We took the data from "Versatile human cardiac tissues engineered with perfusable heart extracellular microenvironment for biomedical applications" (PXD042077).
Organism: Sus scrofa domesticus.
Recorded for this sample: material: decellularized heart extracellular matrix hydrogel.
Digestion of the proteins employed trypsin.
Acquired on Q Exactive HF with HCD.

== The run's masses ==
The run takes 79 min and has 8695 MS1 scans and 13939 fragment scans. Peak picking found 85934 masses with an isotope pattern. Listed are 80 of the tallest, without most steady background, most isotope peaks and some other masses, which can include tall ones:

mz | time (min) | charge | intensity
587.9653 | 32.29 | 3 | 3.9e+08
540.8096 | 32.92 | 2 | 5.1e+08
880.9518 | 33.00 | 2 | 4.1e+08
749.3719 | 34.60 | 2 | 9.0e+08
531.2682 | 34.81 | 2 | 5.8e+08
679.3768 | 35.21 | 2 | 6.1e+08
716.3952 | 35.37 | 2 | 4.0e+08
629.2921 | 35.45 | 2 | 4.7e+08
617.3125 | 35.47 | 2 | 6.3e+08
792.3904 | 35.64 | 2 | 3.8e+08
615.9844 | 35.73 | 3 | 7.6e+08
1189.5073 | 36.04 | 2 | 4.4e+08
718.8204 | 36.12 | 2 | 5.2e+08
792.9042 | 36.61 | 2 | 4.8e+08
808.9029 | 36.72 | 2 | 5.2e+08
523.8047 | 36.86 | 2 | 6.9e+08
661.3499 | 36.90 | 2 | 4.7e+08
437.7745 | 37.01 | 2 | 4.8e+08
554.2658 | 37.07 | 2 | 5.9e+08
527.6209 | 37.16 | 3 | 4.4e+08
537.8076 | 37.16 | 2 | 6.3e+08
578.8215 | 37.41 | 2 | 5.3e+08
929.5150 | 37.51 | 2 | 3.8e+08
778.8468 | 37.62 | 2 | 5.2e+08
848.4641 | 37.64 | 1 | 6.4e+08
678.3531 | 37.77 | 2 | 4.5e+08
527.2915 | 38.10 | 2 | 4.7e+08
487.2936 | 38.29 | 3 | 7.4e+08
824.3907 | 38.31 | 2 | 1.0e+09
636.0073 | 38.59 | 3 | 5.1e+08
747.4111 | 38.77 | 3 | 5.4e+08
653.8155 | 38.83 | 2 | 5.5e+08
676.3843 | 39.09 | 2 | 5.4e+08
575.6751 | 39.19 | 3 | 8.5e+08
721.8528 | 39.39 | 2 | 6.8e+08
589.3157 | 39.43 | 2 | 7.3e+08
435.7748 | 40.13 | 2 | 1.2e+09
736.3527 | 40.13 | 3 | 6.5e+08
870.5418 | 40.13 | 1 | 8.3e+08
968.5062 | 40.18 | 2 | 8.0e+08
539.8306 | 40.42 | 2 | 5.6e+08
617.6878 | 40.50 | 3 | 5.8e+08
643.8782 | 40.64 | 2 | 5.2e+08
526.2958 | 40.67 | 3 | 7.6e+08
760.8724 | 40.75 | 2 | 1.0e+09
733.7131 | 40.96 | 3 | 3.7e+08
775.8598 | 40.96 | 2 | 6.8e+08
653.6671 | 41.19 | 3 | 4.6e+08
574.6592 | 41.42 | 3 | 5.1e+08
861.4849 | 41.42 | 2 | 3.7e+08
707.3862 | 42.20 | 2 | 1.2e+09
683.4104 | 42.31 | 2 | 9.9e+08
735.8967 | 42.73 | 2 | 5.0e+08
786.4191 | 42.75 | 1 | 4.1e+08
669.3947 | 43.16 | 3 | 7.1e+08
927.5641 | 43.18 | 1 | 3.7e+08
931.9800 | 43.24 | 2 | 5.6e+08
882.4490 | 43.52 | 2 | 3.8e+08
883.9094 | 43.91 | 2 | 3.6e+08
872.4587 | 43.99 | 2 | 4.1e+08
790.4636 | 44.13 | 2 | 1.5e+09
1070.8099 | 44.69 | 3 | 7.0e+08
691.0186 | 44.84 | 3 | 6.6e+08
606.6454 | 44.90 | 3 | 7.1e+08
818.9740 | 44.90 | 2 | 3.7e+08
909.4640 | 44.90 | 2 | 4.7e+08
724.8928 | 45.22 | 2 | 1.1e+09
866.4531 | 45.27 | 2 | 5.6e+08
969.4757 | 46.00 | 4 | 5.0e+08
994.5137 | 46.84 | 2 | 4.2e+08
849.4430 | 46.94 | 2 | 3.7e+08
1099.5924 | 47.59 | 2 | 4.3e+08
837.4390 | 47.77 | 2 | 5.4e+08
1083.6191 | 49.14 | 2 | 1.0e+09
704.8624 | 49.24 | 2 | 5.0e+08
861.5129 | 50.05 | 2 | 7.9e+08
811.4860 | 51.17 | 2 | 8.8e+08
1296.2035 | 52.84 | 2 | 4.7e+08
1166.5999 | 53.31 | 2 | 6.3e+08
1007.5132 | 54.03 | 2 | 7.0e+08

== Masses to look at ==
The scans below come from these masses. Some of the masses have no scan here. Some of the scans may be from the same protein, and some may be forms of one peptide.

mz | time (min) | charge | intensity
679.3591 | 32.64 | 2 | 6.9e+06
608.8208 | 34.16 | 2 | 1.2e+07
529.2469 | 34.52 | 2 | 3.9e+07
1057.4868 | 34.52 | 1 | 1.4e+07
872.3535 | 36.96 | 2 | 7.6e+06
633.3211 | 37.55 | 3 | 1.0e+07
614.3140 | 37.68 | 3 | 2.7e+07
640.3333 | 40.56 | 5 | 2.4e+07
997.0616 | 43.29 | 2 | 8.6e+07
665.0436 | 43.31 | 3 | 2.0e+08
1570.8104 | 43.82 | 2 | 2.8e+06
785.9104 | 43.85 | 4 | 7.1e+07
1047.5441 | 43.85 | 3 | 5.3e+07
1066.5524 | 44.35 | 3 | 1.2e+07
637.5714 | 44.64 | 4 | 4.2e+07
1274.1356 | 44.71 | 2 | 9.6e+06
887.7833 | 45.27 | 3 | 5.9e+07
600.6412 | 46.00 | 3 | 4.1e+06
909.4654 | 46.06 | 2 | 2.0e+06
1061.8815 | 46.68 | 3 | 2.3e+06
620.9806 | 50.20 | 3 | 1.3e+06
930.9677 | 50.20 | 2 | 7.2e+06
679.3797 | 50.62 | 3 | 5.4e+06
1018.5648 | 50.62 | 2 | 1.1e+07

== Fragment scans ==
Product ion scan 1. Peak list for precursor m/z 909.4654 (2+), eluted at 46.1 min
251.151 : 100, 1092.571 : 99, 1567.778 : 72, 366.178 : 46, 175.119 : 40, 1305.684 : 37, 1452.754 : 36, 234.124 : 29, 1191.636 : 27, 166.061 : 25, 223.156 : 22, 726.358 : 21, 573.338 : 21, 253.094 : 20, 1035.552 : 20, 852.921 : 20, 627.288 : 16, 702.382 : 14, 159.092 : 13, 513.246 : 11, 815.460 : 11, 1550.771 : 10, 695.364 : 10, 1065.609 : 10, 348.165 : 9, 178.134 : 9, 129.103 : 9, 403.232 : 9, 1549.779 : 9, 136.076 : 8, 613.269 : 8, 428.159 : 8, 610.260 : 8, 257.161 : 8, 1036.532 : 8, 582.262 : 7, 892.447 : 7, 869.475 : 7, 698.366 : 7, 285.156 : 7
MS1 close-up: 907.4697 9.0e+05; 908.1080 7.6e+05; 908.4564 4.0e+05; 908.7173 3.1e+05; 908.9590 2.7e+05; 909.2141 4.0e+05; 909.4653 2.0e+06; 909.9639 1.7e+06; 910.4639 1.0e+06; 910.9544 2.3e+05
Possible peptides:
  LHDFNVGGYIEAVLDR, 0.99
From: Alpha-1,4 glucan phosphorylase (A0A4X1V5I1)
Annotation:
136.076: Y immonium
175.119: y1
223.156: a2
251.151: b2
253.094: HD internal
348.165: b3-H2O
366.178: b3
403.232: y3
513.246: b4
573.338: y5
610.260: b5-NH3
627.288: b5
698.366: a6
702.382: y6
726.358: b6
815.460: y7
852.921: y15++
1035.552: y9
1092.571: y10
1191.636: y11
1305.684: y12
1452.754: y13
1549.779: y14-H2O
1550.771: y14-H2O M+1
1567.778: y14

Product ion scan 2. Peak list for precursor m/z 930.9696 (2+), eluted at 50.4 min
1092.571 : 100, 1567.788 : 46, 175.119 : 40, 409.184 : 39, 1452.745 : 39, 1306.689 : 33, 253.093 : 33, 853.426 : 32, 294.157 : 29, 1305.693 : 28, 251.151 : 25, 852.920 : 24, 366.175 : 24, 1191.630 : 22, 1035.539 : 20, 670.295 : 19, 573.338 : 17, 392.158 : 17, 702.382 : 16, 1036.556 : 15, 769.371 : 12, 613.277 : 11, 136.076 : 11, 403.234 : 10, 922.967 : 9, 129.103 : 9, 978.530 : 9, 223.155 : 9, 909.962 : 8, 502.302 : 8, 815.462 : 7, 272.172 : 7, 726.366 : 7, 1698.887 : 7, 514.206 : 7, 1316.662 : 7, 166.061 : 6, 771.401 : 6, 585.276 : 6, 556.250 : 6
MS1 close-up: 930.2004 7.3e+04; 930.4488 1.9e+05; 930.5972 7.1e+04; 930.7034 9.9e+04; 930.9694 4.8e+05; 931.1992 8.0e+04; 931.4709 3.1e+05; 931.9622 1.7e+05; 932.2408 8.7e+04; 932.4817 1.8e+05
Relative to scan 1, the neutral mass is about 43.01 Da heavier. The peaks in common include that scan's y7, y9, y10, y11, y12, y13, y14 and y15++. Moved by the same mass: that scan's b2 to 294.157, b3 to 409.184, b4 to 556.250, b5 to 670.295, b6 to 769.371.
Possible peptides:
  (carb)-LHDFNVGGYIEAVLDR, 0.90
From: Alpha-1,4 glucan phosphorylase (A0A4X1V5I1)
Annotation:
129.103: a1
136.076: Y immonium
175.119: y1
253.093: HD internal
294.157: b2
403.234: y3
409.184: b3
502.302: y4
514.206: HDFN internal
556.250: b4
573.338: y5
670.295: b5
702.382: y6
769.371: b6
815.462: y7
852.920: y15++
853.426: y15++ M+1
978.530: y8
1035.539: y9
1092.571: y10
1191.630: y11
1305.693: y12
1306.689: y12 M+1
1452.745: y13
1567.788: y14

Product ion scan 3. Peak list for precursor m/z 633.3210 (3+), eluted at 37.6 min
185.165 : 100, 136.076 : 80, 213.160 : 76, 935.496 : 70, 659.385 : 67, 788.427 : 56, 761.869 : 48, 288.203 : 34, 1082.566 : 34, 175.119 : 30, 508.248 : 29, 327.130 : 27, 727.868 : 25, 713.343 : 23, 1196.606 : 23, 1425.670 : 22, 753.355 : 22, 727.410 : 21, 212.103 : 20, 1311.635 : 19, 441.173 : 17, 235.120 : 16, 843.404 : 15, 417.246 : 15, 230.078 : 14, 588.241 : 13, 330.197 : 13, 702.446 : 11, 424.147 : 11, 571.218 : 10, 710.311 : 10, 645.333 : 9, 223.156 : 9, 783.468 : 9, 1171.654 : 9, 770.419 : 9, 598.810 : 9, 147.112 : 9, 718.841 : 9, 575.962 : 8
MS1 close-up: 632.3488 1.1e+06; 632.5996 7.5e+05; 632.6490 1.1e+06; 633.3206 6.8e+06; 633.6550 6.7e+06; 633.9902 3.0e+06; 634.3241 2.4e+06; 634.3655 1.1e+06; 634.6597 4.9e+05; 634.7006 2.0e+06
Possible peptides:
  VLYPNDNFFEGK(cam)ELR, 0.70
  other, 0.30
From: Alpha-1,4 glucan phosphorylase (A0A4X1V5I1), if the peptide is right
Annotation:
136.076: Y immonium
175.119: y1
185.165: a2
212.103: PN internal
213.160: b2
230.078: ND internal
288.203: y2
327.130: PND internal
330.197: y5++
417.246: y3
441.173: PNDN internal
508.248: y12+++
588.241: PNDNF internal
598.810: y9++
659.385: y5
713.343: y11++
753.355: y12-NH3++
761.869: y12++
770.419: y6-H2O
788.427: y6
843.404: y13++
935.496: y7
1082.566: y8
1196.606: y9
1311.635: y10
1425.670: y11

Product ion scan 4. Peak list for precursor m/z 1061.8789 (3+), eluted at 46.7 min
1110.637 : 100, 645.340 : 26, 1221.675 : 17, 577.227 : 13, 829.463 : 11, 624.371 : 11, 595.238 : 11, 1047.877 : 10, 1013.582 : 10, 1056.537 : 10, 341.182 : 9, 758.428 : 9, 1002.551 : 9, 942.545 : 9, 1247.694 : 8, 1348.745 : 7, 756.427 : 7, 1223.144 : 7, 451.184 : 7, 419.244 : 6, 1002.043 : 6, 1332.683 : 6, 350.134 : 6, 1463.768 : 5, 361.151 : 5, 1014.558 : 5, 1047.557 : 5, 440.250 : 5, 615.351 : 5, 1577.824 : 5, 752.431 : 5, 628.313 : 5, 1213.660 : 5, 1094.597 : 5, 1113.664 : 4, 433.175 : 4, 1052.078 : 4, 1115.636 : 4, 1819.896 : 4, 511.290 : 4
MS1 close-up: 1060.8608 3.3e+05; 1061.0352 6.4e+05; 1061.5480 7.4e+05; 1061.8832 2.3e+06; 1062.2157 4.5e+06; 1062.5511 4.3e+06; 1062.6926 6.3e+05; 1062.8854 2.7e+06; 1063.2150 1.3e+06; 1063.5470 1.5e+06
Possible peptides:
  (carb)-TSFDTFPDKVAIQLNDTHPALAIPELMR, 0.85
  other, 0.15
From: Alpha-1,4 glucan phosphorylase (A0A4X1V5I1)
Annotation:
341.182: PDK internal
350.134: SFD internal
361.151: b3-H2O
419.244: y3
440.250: PDKV internal
451.184: SFDT internal
511.290: PDKVA internal
577.227: b5-H2O
595.238: b5
615.351: y11-H2O++
624.371: PDKVAI internal
628.313: y5-NH3
645.340: y5
758.428: y6
829.463: y7
942.545: y8
1002.043: y18++
1002.551: y18++ M+1
1013.582: y9
1110.637: y10
1115.636: y20++
1221.675: y22++
1247.694: y11
1348.745: y12
1463.768: y13
1577.824: y14

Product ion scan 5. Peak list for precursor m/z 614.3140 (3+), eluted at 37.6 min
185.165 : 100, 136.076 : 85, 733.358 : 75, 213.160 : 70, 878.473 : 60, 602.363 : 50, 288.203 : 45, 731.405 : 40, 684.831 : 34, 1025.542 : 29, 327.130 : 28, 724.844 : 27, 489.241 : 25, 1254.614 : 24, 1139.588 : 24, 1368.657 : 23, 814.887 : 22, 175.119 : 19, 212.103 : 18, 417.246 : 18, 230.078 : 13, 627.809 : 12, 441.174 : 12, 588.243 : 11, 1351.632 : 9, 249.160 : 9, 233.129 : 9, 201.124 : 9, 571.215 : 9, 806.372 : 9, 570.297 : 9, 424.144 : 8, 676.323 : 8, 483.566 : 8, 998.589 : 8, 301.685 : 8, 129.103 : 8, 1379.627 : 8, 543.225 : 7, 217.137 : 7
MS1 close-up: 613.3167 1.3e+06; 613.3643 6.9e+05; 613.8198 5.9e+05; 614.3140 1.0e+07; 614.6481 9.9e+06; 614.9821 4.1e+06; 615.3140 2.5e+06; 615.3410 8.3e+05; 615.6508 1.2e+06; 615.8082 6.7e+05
Possible peptides:
  VLYPNDNFFEGKELR, 0.99
From: Alpha-1,4 glucan phosphorylase (A0A4X1V5I1)
Annotation:
136.076: Y immonium
175.119: y1
185.165: a2
212.103: PN internal
213.160: b2
230.078: ND internal
288.203: y2
301.685: y5++
327.130: PND internal
417.246: y3
441.174: PNDN internal
489.241: y12+++
570.297: y9++
588.243: PNDNF internal
602.363: y5
627.809: y10++
676.323: y11-NH3++
684.831: y11++
724.844: y12-NH3++
731.405: y6
733.358: y12++
806.372: y13-NH3++
814.887: y13++
878.473: y7
1025.542: y8
1139.588: y9
1254.614: y10
1351.632: y11-NH3
1368.657: y11

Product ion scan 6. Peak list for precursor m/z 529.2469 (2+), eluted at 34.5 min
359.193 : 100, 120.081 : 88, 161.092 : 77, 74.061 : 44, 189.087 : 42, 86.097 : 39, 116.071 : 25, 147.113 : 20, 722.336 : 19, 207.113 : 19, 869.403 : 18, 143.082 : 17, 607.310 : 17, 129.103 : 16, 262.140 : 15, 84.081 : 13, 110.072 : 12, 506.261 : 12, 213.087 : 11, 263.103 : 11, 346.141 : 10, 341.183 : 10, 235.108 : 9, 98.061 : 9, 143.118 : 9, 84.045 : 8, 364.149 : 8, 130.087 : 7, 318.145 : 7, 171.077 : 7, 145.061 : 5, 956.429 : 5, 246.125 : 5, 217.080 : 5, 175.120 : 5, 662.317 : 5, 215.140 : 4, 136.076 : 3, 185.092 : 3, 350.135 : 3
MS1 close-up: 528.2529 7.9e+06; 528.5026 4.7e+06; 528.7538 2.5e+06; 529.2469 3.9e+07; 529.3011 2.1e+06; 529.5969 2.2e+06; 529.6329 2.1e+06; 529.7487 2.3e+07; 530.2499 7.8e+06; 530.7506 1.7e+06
Possible peptides:
  TSFDTFPDK, 0.99
From: Alpha-1,4 glucan phosphorylase (A0A4X1V5I1)
Annotation:
74.061: a1
84.081: K-NH3 immonium
120.081: F immonium
129.103: y1-H2O
130.087: y1-NH3
147.113: y1
161.092: a2
171.077: b2-H2O
185.092: PD-CO internal
189.087: b2
207.113: SF-CO internal
213.087: PD internal
217.080: DT internal
235.108: SF internal
262.140: y2
263.103: FD internal
318.145: b3-H2O
341.183: y3-H2O
346.141: FDT-H2O internal
350.135: SFD internal
359.193: y3
364.149: FDT internal
506.261: y4
607.310: y5
722.336: y6
869.403: y7
956.429: y8

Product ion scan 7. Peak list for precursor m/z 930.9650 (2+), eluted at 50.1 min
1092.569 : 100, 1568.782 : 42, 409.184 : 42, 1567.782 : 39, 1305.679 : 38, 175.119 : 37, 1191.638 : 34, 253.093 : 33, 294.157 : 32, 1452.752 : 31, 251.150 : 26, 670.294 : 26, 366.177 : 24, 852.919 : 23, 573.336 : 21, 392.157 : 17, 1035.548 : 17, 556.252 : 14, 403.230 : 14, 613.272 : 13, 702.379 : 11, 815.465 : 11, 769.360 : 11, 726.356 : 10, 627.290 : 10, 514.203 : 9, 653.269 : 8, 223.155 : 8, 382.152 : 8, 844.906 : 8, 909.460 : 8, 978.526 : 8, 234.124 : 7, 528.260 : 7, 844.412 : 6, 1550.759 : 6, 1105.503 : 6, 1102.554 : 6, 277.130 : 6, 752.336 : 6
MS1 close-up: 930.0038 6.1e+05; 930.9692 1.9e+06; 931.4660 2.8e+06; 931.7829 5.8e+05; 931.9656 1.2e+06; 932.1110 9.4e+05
Same precursor as scan 2 and at about the same time. The peaks in common include that scan's y8, y9, y10, y11, y12, y13, y14 and y15++.
Possible peptides:
  (carb)-LHDFNVGGYIEAVLDR, 0.90
From: Alpha-1,4 glucan phosphorylase (A0A4X1V5I1)
Annotation:
175.119: y1
253.093: HD internal
294.157: b2
403.230: y3
409.184: b3
514.203: HDFN internal
528.260: a4
556.252: b4
573.336: y5
653.269: b5-NH3
670.294: b5
702.379: y6
752.336: b6-NH3
769.360: b6
815.465: y7
844.412: y15-NH3++
844.906: y15-NH3++ M+1
852.919: y15++
978.526: y8
1035.548: y9
1092.569: y10
1191.638: y11
1305.679: y12
1452.752: y13
1550.759: y14-NH3
1567.782: y14
1568.782: y14 M+1

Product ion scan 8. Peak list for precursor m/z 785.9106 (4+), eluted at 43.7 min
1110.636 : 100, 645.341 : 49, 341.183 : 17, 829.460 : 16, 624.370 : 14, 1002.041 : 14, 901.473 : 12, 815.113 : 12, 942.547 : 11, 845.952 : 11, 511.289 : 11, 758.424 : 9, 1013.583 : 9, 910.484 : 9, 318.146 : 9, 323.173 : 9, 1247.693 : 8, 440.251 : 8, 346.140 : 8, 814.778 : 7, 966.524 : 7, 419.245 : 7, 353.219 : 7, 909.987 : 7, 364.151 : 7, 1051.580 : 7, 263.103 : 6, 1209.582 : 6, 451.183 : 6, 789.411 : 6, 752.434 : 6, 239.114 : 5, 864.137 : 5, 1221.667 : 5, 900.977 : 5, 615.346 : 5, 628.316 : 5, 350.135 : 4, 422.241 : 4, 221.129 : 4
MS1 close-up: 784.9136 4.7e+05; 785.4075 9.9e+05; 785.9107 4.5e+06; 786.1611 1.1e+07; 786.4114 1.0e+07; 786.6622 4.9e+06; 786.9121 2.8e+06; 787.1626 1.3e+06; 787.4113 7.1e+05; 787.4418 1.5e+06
Relative to scan 4, the neutral mass is about 43.00 Da lighter. Recurring here: that scan's y6, y7, y8, y9, y10, y11, y18++ and y22++.
Possible peptides:
  TSFDTFPDKVAIQLNDTHPALAIPELMR, 0.99
From: Alpha-1,4 glucan phosphorylase (A0A4X1V5I1)
Annotation:
239.114: TH internal
263.103: FD internal
318.146: b3-H2O
323.173: y5++
341.183: PDK internal
346.140: FDT-H2O internal
350.135: SFD internal
353.219: PALA internal
364.151: FDT internal
419.245: y3
440.251: PDKV internal
451.183: b4
511.289: PDKVA internal
615.346: y11-H2O++
624.370: PDKVAI internal
628.316: y5-NH3
645.341: y5
758.424: y6
789.411: y14++
814.778: y22+++
815.113: y22+++ M+1
829.460: y7
845.952: y15++
900.977: y16-H2O++
901.473: y16-NH3++
909.987: y16++
910.484: y16++ M+1
942.547: y8
966.524: y17++
1002.041: y18++
1013.583: y9
1051.580: y19++
1110.636: y10
1209.582: b11
1221.667: y22++
1247.693: y11

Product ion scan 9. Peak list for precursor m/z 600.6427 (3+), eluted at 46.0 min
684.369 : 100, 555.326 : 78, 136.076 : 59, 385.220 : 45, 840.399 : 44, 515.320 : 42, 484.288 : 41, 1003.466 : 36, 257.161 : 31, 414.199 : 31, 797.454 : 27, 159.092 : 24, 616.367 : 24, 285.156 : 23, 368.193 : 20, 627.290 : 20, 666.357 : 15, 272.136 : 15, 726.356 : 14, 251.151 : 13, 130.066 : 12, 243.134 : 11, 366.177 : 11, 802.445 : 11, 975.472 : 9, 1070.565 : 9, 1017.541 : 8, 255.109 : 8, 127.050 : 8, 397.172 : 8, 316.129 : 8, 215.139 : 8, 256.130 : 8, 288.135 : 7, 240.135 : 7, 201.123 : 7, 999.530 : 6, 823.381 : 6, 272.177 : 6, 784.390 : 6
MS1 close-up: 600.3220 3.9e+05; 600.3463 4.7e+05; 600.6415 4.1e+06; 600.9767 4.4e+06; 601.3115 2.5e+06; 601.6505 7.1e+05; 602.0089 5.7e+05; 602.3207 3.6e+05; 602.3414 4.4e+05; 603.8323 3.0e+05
Compared with scan 1, the neutral mass is about 18.01 Da lighter. Recurring here: scan 1's b2, b3, b5 and b6. Moved by the same mass: that scan's y3 to 385.220, y5 to 555.326, y6 to 684.369, y7 to 797.454, y9 to 1017.541.
Possible peptides:
  LHDFNVGGYIEAVLD(-h2o)R, 0.90
From: Alpha-1,4 glucan phosphorylase (A0A4X1V5I1)
Annotation:
136.076: Y immonium
215.139: IE-CO internal
243.134: IE internal
251.151: b2
255.109: y2-NH3
272.136: y2
366.177: b3
368.193: y3-NH3
385.220: y3
484.288: y4
555.326: y5
627.290: b5
666.357: y6-H2O
684.369: y6
726.356: b6
797.454: y7
823.381: b8-NH3
840.399: b8
975.472: a9
999.530: y9-H2O
1003.466: b9
1017.541: y9

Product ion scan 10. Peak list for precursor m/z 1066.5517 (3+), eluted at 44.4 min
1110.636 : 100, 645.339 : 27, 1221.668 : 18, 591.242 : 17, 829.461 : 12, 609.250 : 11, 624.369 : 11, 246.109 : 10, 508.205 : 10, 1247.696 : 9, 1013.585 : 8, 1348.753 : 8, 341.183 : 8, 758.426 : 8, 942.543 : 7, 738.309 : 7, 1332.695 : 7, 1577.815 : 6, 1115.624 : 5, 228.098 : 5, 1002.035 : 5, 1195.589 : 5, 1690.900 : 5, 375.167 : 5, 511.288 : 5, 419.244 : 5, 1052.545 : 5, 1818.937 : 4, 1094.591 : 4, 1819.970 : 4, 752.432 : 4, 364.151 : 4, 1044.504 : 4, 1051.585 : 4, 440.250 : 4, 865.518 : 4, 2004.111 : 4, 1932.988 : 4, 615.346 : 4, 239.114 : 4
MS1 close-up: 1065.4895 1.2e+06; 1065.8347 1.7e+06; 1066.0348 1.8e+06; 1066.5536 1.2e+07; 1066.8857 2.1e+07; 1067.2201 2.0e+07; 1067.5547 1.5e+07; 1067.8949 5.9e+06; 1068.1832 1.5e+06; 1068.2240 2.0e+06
Compared with scan 8, the neutral mass is about 57.02 Da heavier. Recurring here: that scan's y7, y8, y9, y10, y11, y18++, y19++ and y22++. Moved by the same mass: scan 8's b4 to 508.205.
Possible peptides:
  (cam)-TSFDTFPDKVAIQLNDTHPALAIPELMR, 0.75
  other, 0.25
From: Alpha-1,4 glucan phosphorylase (A0A4X1V5I1), if the peptide is right
Annotation:
228.098: b2-H2O
239.114: TH internal
246.109: b2
341.183: PDK internal
364.151: FDT internal
375.167: b3-H2O
419.244: y3
440.250: PDKV internal
508.205: b4
511.288: PDKVA internal
591.242: b5-H2O
609.250: b5
615.346: y11-H2O++
624.369: PDKVAI internal
645.339: y5
738.309: b6-H2O
758.426: y6
829.461: y7
942.543: y8
1002.035: y18++
1013.585: y9
1044.504: b18++
1051.585: y19++
1110.636: y10
1115.624: y20++
1221.668: y22++
1247.696: y11
1348.753: y12
1577.815: y14
1690.900: y15
1818.937: y16

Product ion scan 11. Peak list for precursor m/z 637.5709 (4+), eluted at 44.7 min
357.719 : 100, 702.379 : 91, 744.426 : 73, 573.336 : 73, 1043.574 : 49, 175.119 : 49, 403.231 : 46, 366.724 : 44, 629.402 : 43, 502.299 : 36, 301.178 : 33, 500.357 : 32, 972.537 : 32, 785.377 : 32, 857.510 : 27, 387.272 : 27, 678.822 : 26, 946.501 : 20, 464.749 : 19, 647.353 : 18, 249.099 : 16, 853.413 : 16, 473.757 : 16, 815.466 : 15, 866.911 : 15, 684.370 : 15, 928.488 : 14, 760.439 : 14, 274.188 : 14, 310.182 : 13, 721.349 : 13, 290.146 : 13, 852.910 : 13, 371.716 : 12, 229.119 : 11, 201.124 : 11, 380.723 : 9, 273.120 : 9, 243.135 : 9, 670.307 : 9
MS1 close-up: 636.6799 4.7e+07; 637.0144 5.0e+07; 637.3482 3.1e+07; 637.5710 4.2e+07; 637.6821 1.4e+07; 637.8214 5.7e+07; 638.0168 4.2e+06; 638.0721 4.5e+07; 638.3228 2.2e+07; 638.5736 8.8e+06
Possible peptides:
  (cam)-APNDFKLHDFNVGGYIEAVLDR, 0.35
  other, 0.65
From: Alpha-1,4 glucan phosphorylase (A0A4X1V5I1), if the peptide is right
Annotation:
175.119: y1
273.120: y2-NH3
290.146: y2
403.231: y3
502.299: y4
573.336: y5
670.307: b11-NH3++
678.822: b11++
684.370: y6-H2O
702.379: y6
785.377: b14++
815.466: y7
866.911: b15++

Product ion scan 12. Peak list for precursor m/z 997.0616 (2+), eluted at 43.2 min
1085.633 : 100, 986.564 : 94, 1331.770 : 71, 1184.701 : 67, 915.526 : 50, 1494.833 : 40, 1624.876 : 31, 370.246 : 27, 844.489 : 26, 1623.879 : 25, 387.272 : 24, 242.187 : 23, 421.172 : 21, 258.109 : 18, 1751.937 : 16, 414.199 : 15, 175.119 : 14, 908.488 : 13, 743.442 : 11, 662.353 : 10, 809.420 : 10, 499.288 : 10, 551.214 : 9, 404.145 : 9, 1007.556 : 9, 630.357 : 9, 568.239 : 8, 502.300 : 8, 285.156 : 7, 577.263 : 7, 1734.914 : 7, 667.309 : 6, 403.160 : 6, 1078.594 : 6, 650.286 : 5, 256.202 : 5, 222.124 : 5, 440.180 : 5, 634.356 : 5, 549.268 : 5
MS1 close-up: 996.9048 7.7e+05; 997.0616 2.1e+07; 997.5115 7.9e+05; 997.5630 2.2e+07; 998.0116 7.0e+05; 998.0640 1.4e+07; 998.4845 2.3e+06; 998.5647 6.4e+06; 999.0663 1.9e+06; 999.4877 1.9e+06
Possible peptides:
  LKQEYFVVAATLQDVIR, 0.99
From: Alpha-1,4 glucan phosphorylase (A0A4X1V5I1)
Annotation:
175.119: y1
242.187: b2
258.109: QE internal
370.246: b3
387.272: y3
403.160: QEY-H2O internal
421.172: QEY internal
440.180: EYF internal
499.288: b4
502.300: y4
549.268: KQEY internal
568.239: QEYF internal
630.357: y5
634.356: a5
662.353: b5
743.442: y6
809.420: b6
844.489: y7
908.488: b7
915.526: y8
986.564: y9
1007.556: b8
1078.594: b9
1085.633: y10
1184.701: y11
1331.770: y12
1494.833: y13
1623.879: y14
1624.876: y14 M+1
1734.914: y15-NH3
1751.937: y15

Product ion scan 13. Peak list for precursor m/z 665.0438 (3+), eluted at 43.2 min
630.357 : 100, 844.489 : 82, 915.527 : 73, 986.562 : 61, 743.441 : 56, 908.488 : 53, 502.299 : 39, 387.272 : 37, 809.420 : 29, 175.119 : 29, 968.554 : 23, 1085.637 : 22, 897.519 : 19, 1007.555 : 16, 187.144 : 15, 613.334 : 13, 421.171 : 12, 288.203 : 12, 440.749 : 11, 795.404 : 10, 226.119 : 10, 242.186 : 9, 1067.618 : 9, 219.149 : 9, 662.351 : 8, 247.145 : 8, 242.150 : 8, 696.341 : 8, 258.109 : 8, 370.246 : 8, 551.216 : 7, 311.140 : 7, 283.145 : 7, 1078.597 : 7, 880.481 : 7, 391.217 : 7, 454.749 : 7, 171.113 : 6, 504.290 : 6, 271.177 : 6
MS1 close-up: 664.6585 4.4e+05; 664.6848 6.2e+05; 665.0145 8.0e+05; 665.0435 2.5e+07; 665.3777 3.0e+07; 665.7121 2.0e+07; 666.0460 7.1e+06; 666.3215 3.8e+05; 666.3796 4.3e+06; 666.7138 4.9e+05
Same neutral mass as scan 12, in a different charge state and at about the same time. Shared peaks include scan 12's y3, y4, y5, y6, y7, y8, y9 and y10.
Possible peptides:
  LKQEYFVVAATLQDVIR, 0.99
From: Alpha-1,4 glucan phosphorylase (A0A4X1V5I1)
Annotation:
171.113: VA internal
175.119: y1
219.149: FV-CO internal
242.150: LQ internal
242.186: b2
247.145: FV internal
258.109: QE internal
271.177: y2-NH3
283.145: YF-CO internal
288.203: y2
311.140: YF internal
370.246: b3
387.272: y3
421.171: QEY internal
454.749: b7++
502.299: y4
613.334: y5-NH3
630.357: y5
662.351: b5
743.441: y6
809.420: b6
844.489: y7
897.519: y8-H2O
908.488: b7
915.527: y8
968.554: y9-H2O
986.562: y9
1007.555: b8
1067.618: y10-H2O
1078.597: b9
1085.637: y10

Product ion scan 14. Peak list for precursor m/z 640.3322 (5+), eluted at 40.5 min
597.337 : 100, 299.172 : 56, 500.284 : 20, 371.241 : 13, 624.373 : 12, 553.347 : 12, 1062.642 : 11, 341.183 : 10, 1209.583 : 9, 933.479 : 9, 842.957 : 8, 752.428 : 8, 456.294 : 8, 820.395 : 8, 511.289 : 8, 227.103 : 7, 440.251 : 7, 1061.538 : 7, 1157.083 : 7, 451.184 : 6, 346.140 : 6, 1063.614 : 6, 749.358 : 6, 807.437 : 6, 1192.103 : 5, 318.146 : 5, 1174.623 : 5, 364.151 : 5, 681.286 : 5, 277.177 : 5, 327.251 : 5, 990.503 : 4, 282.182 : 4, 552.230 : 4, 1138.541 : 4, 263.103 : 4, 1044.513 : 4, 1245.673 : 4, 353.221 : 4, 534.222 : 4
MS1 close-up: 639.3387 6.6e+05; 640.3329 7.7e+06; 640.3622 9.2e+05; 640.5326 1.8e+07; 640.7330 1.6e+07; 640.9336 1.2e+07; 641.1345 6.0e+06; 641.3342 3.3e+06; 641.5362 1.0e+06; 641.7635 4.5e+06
Possible peptides:
  TSFDTFPDKVAIQLNDTHPALAIPELM(cam)R, 0.20
  TSFDTFPDKVAIQLNDTH(cam)PALAIPELMR, 0.15
  TSFDTFPDKVAIQLNDTHPALAIPE(cam)LMR, 0.05
  other, 0.60
The fragments leave the site open.
From: Alpha-1,4 glucan phosphorylase (A0A4X1V5I1), if the peptide is right
Annotation (first sequence):
318.146: b3-H2O
451.184: b4
500.284: y8++
534.222: b5-H2O
552.230: b5
681.286: b6-H2O
1138.541: b10
1192.103: b22++
1209.583: b11

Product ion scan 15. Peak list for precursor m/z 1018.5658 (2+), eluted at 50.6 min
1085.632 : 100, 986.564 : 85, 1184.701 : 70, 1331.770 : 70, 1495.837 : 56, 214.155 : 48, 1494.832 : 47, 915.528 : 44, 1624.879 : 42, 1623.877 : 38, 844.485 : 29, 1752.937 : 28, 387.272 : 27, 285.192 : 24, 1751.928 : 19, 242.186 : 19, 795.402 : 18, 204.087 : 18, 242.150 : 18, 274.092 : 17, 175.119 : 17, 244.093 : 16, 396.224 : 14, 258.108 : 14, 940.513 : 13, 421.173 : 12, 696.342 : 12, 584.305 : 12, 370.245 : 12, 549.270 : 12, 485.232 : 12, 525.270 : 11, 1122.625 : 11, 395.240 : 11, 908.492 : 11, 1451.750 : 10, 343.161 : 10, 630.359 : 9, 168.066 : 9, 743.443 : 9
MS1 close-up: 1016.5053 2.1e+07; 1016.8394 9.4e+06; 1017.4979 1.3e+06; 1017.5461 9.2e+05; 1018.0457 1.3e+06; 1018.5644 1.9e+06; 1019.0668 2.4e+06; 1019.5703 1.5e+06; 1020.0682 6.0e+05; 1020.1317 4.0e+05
Compared with scan 13, this peptide measures about 43.01 Da heavier. The peaks in common include that scan's y1, y3, y5, y6, y7, y8, y9 and y10. Shifted by that mass: scan 13's b2 to 285.192.
Possible peptides:
  (carb)-LKQEYFVVAATLQDVIR, 0.85
  other, 0.15
From: Alpha-1,4 glucan phosphorylase (A0A4X1V5I1)
Annotation:
175.119: y1
214.155: LQ-CO internal
242.150: LQ internal
244.093: QD internal
258.108: QE internal
285.192: b2
343.161: QDV internal
370.245: y3-NH3
387.272: y3
395.240: b3-H2O
396.224: b3-NH3
421.173: QEY internal
525.270: b4-NH3
549.270: KQEY internal
630.359: y5
743.443: y6
844.485: y7
915.528: y8
940.513: y16++
986.564: y9
1085.632: y10
1184.701: y11
1331.770: y12
1494.832: y13
1495.837: y13 M+1
1623.877: y14
1624.879: y14 M+1
1751.928: y15
1752.937: y15 M+1

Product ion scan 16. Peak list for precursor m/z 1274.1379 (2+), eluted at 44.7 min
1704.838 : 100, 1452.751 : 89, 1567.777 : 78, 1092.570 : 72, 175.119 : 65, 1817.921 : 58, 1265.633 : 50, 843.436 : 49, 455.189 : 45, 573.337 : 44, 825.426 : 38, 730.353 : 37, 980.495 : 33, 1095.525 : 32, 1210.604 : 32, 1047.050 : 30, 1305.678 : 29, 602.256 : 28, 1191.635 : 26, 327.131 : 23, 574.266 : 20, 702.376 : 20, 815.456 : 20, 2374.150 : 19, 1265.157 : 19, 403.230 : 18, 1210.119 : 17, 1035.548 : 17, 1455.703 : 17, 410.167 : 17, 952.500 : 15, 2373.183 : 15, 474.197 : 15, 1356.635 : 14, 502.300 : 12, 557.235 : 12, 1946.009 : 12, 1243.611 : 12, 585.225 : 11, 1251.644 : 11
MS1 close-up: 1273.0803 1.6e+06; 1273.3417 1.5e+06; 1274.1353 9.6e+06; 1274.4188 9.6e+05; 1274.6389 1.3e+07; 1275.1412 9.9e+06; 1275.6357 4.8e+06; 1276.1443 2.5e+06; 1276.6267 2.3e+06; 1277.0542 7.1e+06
Against scan 1, the neutral mass is about 729.34 Da heavier. The peaks in common include that scan's y6, y7, y9, y10, y11, y12, y13 and y14. Shifted by that mass: that scan's b2 to 980.495 (b8 here), b3 to 1095.525 (b9 here), b5 to 1356.635 (b11 here), b6 to 1455.703 (b12 here).
Possible peptides:
  (cam)-APNDFKLHDFNVGGYIEAVLDR, 0.75
  other, 0.25
From: Alpha-1,4 glucan phosphorylase (A0A4X1V5I1), if the peptide is right
Annotation:
175.119: y1
327.131: PND internal
403.230: y3
455.189: b4
474.197: PNDF internal
502.300: y4
573.337: y5
574.266: a5
602.256: b5
702.376: y6
730.353: b6
815.456: y7
825.426: b7-H2O
843.436: b7
952.500: a8
980.495: b8
1035.548: y9
1047.050: y18++
1092.570: y10
1095.525: b9
1191.635: y11
1265.633: precursor-NH3++
1305.678: y12
1356.635: b11
1452.751: y13
1455.703: b12
1567.777: y14
1704.838: y15
1817.921: y16
1946.009: y17

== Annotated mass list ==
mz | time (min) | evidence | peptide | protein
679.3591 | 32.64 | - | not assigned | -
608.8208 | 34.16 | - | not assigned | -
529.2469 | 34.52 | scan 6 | TSFDTFPDK | Alpha-1,4 glucan phosphorylase (A0A4X1V5I1)
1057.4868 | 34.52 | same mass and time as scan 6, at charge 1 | TSFDTFPDK | Alpha-1,4 glucan phosphorylase (A0A4X1V5I1)
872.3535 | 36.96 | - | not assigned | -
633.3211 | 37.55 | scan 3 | VLYPNDNFFEGK(cam)ELR (uncertain) | Alpha-1,4 glucan phosphorylase (A0A4X1V5I1), if the peptide is right
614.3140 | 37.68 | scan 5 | VLYPNDNFFEGKELR | Alpha-1,4 glucan phosphorylase (A0A4X1V5I1)
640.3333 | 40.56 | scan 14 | TSFDTFPDKVAIQLNDTHPALAIPELM(cam)R (only a guess) | Alpha-1,4 glucan phosphorylase (A0A4X1V5I1), if the peptide is right
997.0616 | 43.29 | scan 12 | LKQEYFVVAATLQDVIR | Alpha-1,4 glucan phosphorylase (A0A4X1V5I1)
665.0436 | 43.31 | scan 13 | LKQEYFVVAATLQDVIR | Alpha-1,4 glucan phosphorylase (A0A4X1V5I1)
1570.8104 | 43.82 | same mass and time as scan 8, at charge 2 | TSFDTFPDKVAIQLNDTHPALAIPELMR | Alpha-1,4 glucan phosphorylase (A0A4X1V5I1)
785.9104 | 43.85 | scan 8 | TSFDTFPDKVAIQLNDTHPALAIPELMR | Alpha-1,4 glucan phosphorylase (A0A4X1V5I1)
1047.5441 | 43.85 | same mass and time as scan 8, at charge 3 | TSFDTFPDKVAIQLNDTHPALAIPELMR | Alpha-1,4 glucan phosphorylase (A0A4X1V5I1)
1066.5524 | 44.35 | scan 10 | (cam)-TSFDTFPDKVAIQLNDTHPALAIPELMR (uncertain) | Alpha-1,4 glucan phosphorylase (A0A4X1V5I1), if the peptide is right
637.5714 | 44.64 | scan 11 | (cam)-APNDFKLHDFNVGGYIEAVLDR (only a guess) | Alpha-1,4 glucan phosphorylase (A0A4X1V5I1), if the peptide is right
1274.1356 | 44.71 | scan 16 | (cam)-APNDFKLHDFNVGGYIEAVLDR (uncertain) | Alpha-1,4 glucan phosphorylase (A0A4X1V5I1), if the peptide is right
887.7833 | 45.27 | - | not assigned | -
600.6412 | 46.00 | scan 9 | LHDFNVGGYIEAVLD(-h2o)R | Alpha-1,4 glucan phosphorylase (A0A4X1V5I1)
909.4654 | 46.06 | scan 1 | LHDFNVGGYIEAVLDR | Alpha-1,4 glucan phosphorylase (A0A4X1V5I1)
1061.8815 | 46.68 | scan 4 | (carb)-TSFDTFPDKVAIQLNDTHPALAIPELMR | Alpha-1,4 glucan phosphorylase (A0A4X1V5I1)
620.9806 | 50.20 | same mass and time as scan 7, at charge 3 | (carb)-LHDFNVGGYIEAVLDR | Alpha-1,4 glucan phosphorylase (A0A4X1V5I1)
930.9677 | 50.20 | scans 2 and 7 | (carb)-LHDFNVGGYIEAVLDR | Alpha-1,4 glucan phosphorylase (A0A4X1V5I1)
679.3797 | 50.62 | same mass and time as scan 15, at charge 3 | (carb)-LKQEYFVVAATLQDVIR | Alpha-1,4 glucan phosphorylase (A0A4X1V5I1)
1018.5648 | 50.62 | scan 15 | (carb)-LKQEYFVVAATLQDVIR | Alpha-1,4 glucan phosphorylase (A0A4X1V5I1)

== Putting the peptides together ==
- Scans 1, 2, 4, 5, 6, 7, 8, 9, 12, 13 and 15: 5 peptides of Alpha-1,4 glucan phosphorylase (A0A4X1V5I1). These scans cover residues 255-270, 279-310 and 325-352 of its 843 residues. Scans 3, 10, 11, 14 and 16 may belong here too.